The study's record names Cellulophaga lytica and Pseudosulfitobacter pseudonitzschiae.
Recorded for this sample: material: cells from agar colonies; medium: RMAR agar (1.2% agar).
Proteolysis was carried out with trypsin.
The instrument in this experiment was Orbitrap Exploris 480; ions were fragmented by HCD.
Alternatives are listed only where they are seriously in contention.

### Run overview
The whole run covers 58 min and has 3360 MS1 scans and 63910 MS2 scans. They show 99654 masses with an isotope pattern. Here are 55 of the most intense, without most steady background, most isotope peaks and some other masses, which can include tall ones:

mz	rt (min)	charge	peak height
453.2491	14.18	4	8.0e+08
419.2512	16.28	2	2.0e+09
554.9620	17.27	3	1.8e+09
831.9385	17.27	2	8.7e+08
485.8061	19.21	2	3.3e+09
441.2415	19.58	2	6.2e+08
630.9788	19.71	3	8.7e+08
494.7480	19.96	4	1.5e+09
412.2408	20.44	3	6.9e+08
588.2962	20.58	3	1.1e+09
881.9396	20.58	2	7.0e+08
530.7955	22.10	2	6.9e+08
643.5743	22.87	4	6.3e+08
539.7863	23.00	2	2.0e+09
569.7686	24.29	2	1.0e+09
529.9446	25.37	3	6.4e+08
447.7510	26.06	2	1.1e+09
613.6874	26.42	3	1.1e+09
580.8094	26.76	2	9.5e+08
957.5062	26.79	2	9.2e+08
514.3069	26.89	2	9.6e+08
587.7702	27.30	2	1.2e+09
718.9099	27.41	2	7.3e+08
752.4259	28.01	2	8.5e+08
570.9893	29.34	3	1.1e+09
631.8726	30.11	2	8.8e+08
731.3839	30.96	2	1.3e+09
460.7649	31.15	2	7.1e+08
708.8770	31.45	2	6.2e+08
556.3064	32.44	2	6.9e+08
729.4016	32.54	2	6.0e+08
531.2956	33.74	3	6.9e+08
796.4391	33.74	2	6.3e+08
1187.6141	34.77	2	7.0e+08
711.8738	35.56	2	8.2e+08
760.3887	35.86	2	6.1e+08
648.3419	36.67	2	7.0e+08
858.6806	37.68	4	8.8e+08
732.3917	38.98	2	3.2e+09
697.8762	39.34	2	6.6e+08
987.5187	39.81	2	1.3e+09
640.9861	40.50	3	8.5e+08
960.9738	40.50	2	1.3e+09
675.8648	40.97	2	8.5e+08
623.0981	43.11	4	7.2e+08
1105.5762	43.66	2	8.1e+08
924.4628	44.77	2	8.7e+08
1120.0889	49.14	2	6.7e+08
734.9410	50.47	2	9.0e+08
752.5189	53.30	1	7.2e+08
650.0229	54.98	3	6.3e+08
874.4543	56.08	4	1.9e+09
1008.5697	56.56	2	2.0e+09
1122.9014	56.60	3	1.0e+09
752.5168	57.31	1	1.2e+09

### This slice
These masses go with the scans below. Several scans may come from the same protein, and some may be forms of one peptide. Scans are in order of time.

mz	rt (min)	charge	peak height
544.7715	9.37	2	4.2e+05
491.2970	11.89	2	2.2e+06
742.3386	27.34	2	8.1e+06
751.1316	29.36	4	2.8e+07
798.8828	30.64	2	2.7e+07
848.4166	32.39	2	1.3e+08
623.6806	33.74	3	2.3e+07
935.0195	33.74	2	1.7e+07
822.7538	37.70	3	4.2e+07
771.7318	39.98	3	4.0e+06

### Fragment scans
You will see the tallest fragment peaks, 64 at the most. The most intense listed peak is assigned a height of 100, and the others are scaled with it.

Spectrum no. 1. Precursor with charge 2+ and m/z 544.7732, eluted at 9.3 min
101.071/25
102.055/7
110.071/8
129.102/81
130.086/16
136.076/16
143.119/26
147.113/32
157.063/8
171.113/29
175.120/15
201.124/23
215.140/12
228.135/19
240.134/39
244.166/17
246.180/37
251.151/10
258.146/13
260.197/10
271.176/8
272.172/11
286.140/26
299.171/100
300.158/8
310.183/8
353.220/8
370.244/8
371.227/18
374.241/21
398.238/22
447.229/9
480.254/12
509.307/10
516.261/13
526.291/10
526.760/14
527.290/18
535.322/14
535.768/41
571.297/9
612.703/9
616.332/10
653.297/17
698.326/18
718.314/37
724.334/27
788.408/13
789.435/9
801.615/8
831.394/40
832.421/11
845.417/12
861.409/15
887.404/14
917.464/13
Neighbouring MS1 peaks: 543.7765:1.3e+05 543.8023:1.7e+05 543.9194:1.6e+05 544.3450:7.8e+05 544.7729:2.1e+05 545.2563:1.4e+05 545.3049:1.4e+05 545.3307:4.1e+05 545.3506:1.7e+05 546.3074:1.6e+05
Peptide: EKIGDDHFK
Est. probability: 75%
Fragment annotation: 147.11 -> y_1+, 718.31 -> y_6+, 831.39 -> y_7+, 480.25 -> y_8++, 258.15 -> b_2+, 371.23 -> b_3+, 129.10 -> y_1-H2O+, 130.09 -> y_1-NH3+, 240.13 -> b_2-H2O+, 353.22 -> b_3-H2O+, 102.06 -> a_1+, 535.77 -> precursor-H2O++, 286.14 -> int(IGD), 110.07 -> imm H

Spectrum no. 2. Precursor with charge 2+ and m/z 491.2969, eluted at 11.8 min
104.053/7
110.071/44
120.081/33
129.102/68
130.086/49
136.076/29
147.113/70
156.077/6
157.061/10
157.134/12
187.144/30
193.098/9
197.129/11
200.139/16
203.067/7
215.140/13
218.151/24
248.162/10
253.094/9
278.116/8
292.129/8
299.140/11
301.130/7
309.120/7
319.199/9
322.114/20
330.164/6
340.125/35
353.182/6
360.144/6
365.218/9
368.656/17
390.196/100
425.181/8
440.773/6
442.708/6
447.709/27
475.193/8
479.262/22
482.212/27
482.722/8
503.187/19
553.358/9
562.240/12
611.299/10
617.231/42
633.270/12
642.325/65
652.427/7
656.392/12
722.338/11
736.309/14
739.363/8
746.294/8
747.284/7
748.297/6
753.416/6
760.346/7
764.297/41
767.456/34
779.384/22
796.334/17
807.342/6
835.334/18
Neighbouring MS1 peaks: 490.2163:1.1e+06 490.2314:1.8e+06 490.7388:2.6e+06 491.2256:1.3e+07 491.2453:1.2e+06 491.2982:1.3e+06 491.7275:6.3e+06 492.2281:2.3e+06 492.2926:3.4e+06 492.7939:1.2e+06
Peptide: TIDVHIRK
Est. probability: 98%
Fragment annotation: 147.11 -> y_1+, 553.36 -> y_4+, 652.43 -> y_5+, 767.46 -> y_6+, 440.77 -> y_7++, 215.14 -> b_2+, 330.16 -> b_3+, 129.10 -> y_1-H2O+, 130.09 -> y_1-NH3+, 197.13 -> b_2-H2O+, 187.14 -> a_2+, 110.07 -> imm H
Looks chimeric with: SDHYNFAK (2+, m/z 491.22): 203.07 -> b_2+, 218.15 -> y_2+, 340.13 -> b_3+, 365.22 -> y_3+, 479.26 -> y_4+, 503.19 -> b_4+, 617.23 -> b_5+, 642.33 -> y_5+, 764.30 -> b_6+, 779.38 -> y_6+, 835.33 -> b_7+

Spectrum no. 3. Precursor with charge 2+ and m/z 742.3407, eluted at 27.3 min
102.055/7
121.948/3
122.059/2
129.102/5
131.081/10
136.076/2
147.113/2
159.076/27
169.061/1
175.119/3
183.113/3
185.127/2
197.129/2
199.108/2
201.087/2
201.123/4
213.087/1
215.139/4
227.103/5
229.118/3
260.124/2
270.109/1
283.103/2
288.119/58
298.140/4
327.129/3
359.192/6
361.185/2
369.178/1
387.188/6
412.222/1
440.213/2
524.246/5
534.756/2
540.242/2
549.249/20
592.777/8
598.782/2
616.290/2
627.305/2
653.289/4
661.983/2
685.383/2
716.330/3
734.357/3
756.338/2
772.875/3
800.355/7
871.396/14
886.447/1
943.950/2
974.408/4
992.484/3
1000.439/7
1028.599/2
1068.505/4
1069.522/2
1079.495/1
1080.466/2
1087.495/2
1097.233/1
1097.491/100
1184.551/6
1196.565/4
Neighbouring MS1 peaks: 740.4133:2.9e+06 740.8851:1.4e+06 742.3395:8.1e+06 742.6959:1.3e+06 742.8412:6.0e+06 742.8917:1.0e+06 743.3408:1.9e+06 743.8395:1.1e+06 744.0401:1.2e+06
Peptide: SAEVPEAFEYGER
Est. probability: 99%
Fragment annotation: 175.12 -> y_1+, 361.19 -> y_3+, 524.25 -> y_4+, 653.29 -> y_5+, 800.36 -> y_6+, 871.40 -> y_7+, 1000.44 -> y_8+, 1097.49 -> y_9+, 549.25 -> y_9++, 1196.57 -> y_10+, 598.78 -> y_10++, 159.08 -> b_2+, 288.12 -> b_3+, 387.19 -> b_4+, 1080.47 -> y_9-NH3+, 540.24 -> y_9-H2O++, 270.11 -> b_3-H2O+, 369.18 -> b_4-H2O+, 131.08 -> a_2+, 260.12 -> a_3+, 359.19 -> a_4+, 197.13 -> int(VP), 199.11 -> int(PE-CO), 201.09 -> int(AE), 201.12 -> int(EV-CO), 227.10 -> int(PE), 229.12 -> int(EV), 298.14 -> int(PEA), 102.06 -> imm E, 136.08 -> imm Y

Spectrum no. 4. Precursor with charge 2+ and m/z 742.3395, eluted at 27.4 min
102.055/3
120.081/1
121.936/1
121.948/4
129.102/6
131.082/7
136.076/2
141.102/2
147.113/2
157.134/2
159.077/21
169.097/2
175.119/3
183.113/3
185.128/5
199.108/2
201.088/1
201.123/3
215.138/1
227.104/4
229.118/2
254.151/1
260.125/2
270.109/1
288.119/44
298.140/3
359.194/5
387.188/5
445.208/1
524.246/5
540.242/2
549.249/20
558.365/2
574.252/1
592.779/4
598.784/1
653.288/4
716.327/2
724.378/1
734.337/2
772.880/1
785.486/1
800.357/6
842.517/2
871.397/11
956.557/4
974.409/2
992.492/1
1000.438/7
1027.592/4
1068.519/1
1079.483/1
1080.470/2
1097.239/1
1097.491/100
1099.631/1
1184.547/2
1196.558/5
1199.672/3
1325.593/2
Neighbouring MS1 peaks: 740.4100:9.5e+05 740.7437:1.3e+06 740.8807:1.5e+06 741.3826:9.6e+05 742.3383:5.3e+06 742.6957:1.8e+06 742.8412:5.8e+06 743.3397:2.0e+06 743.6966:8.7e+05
The same precursor as scan 3 and at about the same time. Recurring here: scan 3's y_5+, y_6+, y_7+, y_8+, y_9+, y_9++, y_10+ and y_10++.
Peptide: SAEVPEAFEYGER
Est. probability: 99%
Fragment annotation: 175.12 -> y_1+, 524.25 -> y_4+, 653.29 -> y_5+, 800.36 -> y_6+, 871.40 -> y_7+, 1000.44 -> y_8+, 1097.49 -> y_9+, 549.25 -> y_9++, 1196.56 -> y_10+, 598.78 -> y_10++, 1325.59 -> y_11+, 159.08 -> b_2+, 288.12 -> b_3+, 387.19 -> b_4+, 1079.48 -> y_9-H2O+, 1080.47 -> y_9-NH3+, 540.24 -> y_9-H2O++, 270.11 -> b_3-H2O+, 131.08 -> a_2+, 260.13 -> a_3+, 359.19 -> a_4+, 199.11 -> int(PE-CO), 201.09 -> int(AE), 201.12 -> int(EV-CO), 227.10 -> int(PE), 229.12 -> int(EV), 298.14 -> int(PEA), 445.21 -> int(PEAF), 574.25 -> int(PEAFE), 102.06 -> imm E, 120.08 -> imm F, 136.08 -> imm Y

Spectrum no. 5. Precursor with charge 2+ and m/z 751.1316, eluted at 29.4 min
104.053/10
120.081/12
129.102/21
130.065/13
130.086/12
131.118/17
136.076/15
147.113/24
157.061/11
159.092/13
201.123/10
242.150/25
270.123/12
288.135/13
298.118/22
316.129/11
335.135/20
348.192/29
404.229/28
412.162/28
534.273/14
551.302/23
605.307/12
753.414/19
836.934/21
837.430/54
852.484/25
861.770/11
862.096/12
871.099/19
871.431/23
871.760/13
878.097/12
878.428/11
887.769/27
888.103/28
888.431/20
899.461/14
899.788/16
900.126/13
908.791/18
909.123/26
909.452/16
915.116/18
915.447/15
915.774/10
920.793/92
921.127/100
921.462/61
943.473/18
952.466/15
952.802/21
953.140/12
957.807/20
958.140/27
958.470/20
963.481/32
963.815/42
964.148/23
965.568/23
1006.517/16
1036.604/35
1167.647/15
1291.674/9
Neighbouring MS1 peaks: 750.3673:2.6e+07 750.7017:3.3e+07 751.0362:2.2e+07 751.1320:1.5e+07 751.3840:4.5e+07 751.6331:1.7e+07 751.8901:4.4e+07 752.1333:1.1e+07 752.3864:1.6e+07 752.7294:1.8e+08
Peptide: not identified
A peptide near this m/z would explain some peaks: GNYMAIVYDSKLK (2+, m/z 751.39): 147.11 -> y_1+, 335.14 -> b_3+, 753.41 -> y_6+, 852.48 -> y_7+, 965.57 -> y_8+, 1036.60 -> y_9+, 1167.65 -> y_10+

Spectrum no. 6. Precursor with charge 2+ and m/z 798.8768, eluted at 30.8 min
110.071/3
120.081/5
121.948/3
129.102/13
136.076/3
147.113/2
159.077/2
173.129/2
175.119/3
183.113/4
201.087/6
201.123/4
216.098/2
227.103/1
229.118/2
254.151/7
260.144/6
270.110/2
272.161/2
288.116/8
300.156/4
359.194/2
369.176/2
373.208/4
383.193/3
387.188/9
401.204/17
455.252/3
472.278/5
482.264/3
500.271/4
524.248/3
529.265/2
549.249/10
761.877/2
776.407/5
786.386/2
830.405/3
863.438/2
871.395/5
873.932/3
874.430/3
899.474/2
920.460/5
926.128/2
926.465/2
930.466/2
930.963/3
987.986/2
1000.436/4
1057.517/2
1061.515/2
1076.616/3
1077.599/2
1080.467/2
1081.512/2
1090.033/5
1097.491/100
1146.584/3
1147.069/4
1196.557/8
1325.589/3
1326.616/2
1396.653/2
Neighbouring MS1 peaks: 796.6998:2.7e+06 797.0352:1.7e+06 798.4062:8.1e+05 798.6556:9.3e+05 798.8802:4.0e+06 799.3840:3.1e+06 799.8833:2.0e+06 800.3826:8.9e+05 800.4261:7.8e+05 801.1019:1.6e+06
Relative to scan 3, this peptide measures about 113.07 Da heavier. Recurring here: scan 3's y_1+, y_4+, y_7+, y_8+, y_9+, y_9++ and y_10+. Moved by the same mass: scan 3's b_4+ to 500.27 (b_5+ here).
Peptide: LSAEVPEAFEYGER
Est. probability: 90%
Fragment annotation: 175.12 -> y_1+, 524.25 -> y_4+, 871.40 -> y_7+, 1000.44 -> y_8+, 1097.49 -> y_9+, 549.25 -> y_9++, 1196.56 -> y_10+, 1325.59 -> y_11+, 1396.65 -> y_12+, 201.12 -> b_2+, 272.16 -> b_3+, 401.20 -> b_4+, 500.27 -> b_5+, 1080.47 -> y_9-NH3+, 183.11 -> b_2-H2O+, 254.15 -> b_3-H2O+, 383.19 -> b_4-H2O+, 482.26 -> b_5-H2O+, 926.47 -> b_9-H2O+, 173.13 -> a_2+, 373.21 -> a_4+, 472.28 -> a_5+, 159.08 -> int(SA), 201.09 -> int(AE), 227.10 -> int(PE), 229.12 -> int(EV), 300.16 -> int(AEV), 387.19 -> int(SAEV), 120.08 -> imm F, 136.08 -> imm Y

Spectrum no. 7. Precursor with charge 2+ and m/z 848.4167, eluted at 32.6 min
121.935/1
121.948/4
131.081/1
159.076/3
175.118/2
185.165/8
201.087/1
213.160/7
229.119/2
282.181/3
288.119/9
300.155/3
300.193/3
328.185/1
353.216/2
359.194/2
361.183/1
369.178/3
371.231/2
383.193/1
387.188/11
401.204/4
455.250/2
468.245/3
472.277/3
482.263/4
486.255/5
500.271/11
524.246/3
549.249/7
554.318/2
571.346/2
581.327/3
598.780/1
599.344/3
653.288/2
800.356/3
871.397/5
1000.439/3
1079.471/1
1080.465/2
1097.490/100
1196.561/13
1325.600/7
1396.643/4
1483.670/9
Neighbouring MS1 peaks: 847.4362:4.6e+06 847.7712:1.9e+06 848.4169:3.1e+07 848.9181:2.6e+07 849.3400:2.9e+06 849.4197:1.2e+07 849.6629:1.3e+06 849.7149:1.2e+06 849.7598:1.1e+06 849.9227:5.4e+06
Relative to scan 6, this peptide measures about 99.08 Da heavier. Recurring here: scan 6's y_4+, y_7+, y_8+, y_9+, y_9++, y_10+, y_11+ and y_12+. Moved by the same mass: that scan's b_3+ to 371.23 (b_4+ here), b_4+ to 500.27 (b_5+ here), b_5+ to 599.34 (b_6+ here).
Peptide: VLSAEVPEAFEYGER
Est. probability: 99%
Fragment annotation: 175.12 -> y_1+, 361.18 -> y_3+, 524.25 -> y_4+, 653.29 -> y_5+, 800.36 -> y_6+, 871.40 -> y_7+, 1000.44 -> y_8+, 1097.49 -> y_9+, 549.25 -> y_9++, 1196.56 -> y_10+, 598.78 -> y_10++, 1325.60 -> y_11+, 1396.64 -> y_12+, 1483.67 -> y_13+, 213.16 -> b_2+, 300.19 -> b_3+, 371.23 -> b_4+, 500.27 -> b_5+, 599.34 -> b_6+, 1079.47 -> y_9-H2O+, 1080.47 -> y_9-NH3+, 282.18 -> b_3-H2O+, 353.22 -> b_4-H2O+, 482.26 -> b_5-H2O+, 581.33 -> b_6-H2O+, 185.17 -> a_2+, 472.28 -> a_5+, 571.35 -> a_6+, 131.08 -> int(SA-CO), 159.08 -> int(SA), 201.09 -> int(AE), 229.12 -> int(EV), 288.12 -> int(SAE), 300.16 -> int(AEV), 387.19 -> int(SAEV), 401.20 -> int(LSAE)

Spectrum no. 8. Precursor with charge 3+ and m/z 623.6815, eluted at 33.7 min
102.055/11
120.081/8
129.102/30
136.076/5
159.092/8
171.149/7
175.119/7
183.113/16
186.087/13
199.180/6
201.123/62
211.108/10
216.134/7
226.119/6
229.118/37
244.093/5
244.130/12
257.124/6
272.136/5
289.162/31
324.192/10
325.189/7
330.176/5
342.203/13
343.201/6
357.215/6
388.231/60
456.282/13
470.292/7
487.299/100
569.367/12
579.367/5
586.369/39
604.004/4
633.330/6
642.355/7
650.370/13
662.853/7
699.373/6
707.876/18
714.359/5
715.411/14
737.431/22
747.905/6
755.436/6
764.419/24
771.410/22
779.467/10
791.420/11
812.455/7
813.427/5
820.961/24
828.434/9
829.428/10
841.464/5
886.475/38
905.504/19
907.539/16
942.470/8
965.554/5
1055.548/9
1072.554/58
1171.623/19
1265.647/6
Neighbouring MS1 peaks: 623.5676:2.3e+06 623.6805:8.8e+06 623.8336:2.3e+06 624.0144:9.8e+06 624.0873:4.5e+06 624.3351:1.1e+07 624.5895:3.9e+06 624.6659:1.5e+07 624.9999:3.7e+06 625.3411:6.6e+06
Peptide: EVILDKVWGNEVVVGGR
Est. probability: 99%
Fragment annotation: 175.12 -> y_1+, 289.16 -> y_3+, 388.23 -> y_4+, 487.30 -> y_5+, 586.37 -> y_6+, 715.41 -> y_7+, 886.48 -> y_9+, 1072.55 -> y_10+, 1171.62 -> y_11+, 707.88 -> y_13++, 764.42 -> y_14++, 820.96 -> y_15++, 229.12 -> b_2+, 342.20 -> b_3+, 272.14 -> y_3-NH3+, 812.46 -> y_15-NH3++, 211.11 -> b_2-H2O+, 324.19 -> b_3-H2O+, 779.47 -> b_7-H2O+, 965.55 -> b_8-H2O+, 1265.65 -> b_11-H2O+, 633.33 -> b_11-H2O++, 102.06 -> a_1+, 201.12 -> a_2+, 216.13 -> int(DK-CO), 244.09 -> int(NE), 244.13 -> int(DK), 357.22 -> int(LDK), 456.28 -> int(LDKV), 159.09 -> imm W

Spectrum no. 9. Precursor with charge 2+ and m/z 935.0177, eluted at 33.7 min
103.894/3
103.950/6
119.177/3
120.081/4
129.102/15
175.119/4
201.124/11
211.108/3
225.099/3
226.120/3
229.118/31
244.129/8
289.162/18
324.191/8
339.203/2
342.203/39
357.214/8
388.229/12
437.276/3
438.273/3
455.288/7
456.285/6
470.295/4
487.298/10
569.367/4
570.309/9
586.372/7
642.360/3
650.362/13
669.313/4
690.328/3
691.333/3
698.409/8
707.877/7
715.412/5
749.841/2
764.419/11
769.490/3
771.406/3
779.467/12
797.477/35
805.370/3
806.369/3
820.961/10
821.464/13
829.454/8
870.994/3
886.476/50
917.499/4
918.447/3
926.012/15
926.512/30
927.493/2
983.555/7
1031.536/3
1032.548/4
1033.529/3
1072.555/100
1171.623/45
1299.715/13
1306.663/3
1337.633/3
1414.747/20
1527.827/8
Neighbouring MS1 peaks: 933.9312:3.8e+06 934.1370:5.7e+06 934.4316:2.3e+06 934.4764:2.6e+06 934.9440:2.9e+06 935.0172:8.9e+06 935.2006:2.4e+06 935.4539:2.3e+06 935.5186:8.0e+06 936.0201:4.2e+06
Same neutral mass as scan 8, at another charge and at about the same time. Shared peaks include scan 8's y_6+, y_7+, y_9+, y_10+, y_11+, y_13++, y_14++ and y_15++.
Peptide: EVILDKVWGNEVVVGGR
Est. probability: 99%
Fragment annotation: 175.12 -> y_1+, 289.16 -> y_3+, 388.23 -> y_4+, 487.30 -> y_5+, 586.37 -> y_6+, 715.41 -> y_7+, 829.45 -> y_8+, 886.48 -> y_9+, 1072.56 -> y_10+, 1171.62 -> y_11+, 1299.72 -> y_12+, 650.36 -> y_12++, 1414.75 -> y_13+, 707.88 -> y_13++, 1527.83 -> y_14+, 764.42 -> y_14++, 820.96 -> y_15++, 229.12 -> b_2+, 342.20 -> b_3+, 455.29 -> b_4+, 570.31 -> b_5+, 698.41 -> b_6+, 797.48 -> b_7+, 983.56 -> b_8+, 211.11 -> b_2-H2O+, 324.19 -> b_3-H2O+, 437.28 -> b_4-H2O+, 779.47 -> b_7-H2O+, 201.12 -> a_2+, 926.01 -> precursor-H2O++, 244.13 -> int(DK), 357.21 -> int(LDK), 456.29 -> int(LDKV), 470.30 -> int(ILDK), 821.46 -> y_15++ 13C, 926.51 -> precursor-H2O++ 13C

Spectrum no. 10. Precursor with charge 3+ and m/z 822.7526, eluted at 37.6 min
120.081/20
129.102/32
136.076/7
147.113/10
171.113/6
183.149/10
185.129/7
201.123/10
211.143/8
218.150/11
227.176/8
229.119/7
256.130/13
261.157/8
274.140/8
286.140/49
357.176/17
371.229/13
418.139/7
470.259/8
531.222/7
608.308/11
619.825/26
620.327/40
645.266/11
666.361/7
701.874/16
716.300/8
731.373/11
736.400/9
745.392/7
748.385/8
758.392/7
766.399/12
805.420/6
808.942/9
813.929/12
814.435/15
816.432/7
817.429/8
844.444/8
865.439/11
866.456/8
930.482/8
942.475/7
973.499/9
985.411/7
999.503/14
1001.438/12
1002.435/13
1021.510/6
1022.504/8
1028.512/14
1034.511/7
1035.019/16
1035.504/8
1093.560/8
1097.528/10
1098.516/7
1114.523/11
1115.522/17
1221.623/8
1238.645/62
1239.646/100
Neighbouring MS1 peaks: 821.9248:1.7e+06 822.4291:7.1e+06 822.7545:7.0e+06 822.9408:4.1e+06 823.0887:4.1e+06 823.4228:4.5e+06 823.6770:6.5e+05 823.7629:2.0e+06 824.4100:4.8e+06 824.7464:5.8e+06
Peptide: no confident match

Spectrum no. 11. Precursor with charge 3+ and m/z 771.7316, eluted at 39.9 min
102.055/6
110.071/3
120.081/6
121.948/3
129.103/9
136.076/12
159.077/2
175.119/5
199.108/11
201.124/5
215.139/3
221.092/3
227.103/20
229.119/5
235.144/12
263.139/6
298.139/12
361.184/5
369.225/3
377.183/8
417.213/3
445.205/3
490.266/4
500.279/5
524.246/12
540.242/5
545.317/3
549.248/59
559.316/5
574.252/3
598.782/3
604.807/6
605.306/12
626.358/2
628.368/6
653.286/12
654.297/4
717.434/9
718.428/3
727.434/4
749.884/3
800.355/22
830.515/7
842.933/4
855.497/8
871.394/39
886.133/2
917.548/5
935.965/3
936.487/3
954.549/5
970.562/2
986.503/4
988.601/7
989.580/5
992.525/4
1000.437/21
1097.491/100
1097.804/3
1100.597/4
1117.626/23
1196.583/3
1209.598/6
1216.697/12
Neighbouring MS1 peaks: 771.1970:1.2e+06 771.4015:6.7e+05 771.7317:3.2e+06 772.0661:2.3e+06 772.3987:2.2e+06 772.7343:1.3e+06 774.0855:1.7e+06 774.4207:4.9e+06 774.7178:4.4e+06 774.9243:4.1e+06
Against scan 7, this peptide measures about 617.35 Da heavier. Recurring here: scan 7's y_4+, y_5+, y_6+, y_7+, y_8+, y_9+, y_9++ and y_10++. Shifted by that mass: that scan's b_2+ to 830.52 (b_7+ here), b_3+ to 917.55 (b_8+ here), b_5+ to 1117.63 (b_10+ here), b_6+ to 1216.70 (b_11+ here).
Peptide: YVNLKVLSAEVPEAFEYGER
Est. probability: 99%
Fragment annotation: 175.12 -> y_1+, 361.18 -> y_3+, 524.25 -> y_4+, 653.29 -> y_5+, 800.36 -> y_6+, 871.39 -> y_7+, 1000.44 -> y_8+, 1097.49 -> y_9+, 549.25 -> y_9++, 598.78 -> y_10++, 263.14 -> b_2+, 377.18 -> b_3+, 490.27 -> b_4+, 717.43 -> b_6+, 830.52 -> b_7+, 917.55 -> b_8+, 1117.63 -> b_10+, 559.32 -> b_10++, 1216.70 -> b_11+, 540.24 -> y_9-H2O++, 654.30 -> y_11-H2O++, 1100.60 -> b_10-NH3+, 235.14 -> a_2+, 159.08 -> int(SA), 199.11 -> int(PE-CO), 201.12 -> int(LS), 221.09 -> int(YG), 227.10 -> int(PE), 229.12 -> int(EV), 298.14 -> int(PEA), 445.21 -> int(PEAF), 574.25 -> int(PEAFE), 102.06 -> imm E, 120.08 -> imm F, 136.08 -> imm Y

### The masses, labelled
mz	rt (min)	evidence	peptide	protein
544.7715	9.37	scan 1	EKIGDDHFK (uncertain)	Phosphate regulon transcriptional regulatory protein PhoB (F0RD32), if the peptide is right
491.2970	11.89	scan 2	TIDVHIRK	Phosphate regulon transcriptional regulatory protein PhoB (F0RD32)
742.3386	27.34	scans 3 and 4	SAEVPEAFEYGER	Lipoprotein (F0RHY1)
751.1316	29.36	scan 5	no label	-
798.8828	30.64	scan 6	LSAEVPEAFEYGER	Lipoprotein (F0RHY1)
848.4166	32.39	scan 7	VLSAEVPEAFEYGER	Lipoprotein (F0RHY1)
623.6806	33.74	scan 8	EVILDKVWGNEVVVGGR	Phosphate regulon transcriptional regulatory protein PhoB (F0RD32)
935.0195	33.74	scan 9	EVILDKVWGNEVVVGGR	Phosphate regulon transcriptional regulatory protein PhoB (F0RD32)
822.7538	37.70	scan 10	no label	-
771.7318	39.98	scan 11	YVNLKVLSAEVPEAFEYGER	Lipoprotein (F0RHY1)

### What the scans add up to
- Scans 2, 8 and 9: 2 peptides of Phosphate regulon transcriptional regulatory protein PhoB (Celly_0887, F0RD32). These scans cover residues 183-207 of its 229 residues. Scan 1 may belong here too.
- Scans 3, 4, 6, 7 and 11: 4 peptides of Lipoprotein (Celly_1418, F0RHY1). These scans cover residues 32-51 of its 141 residues.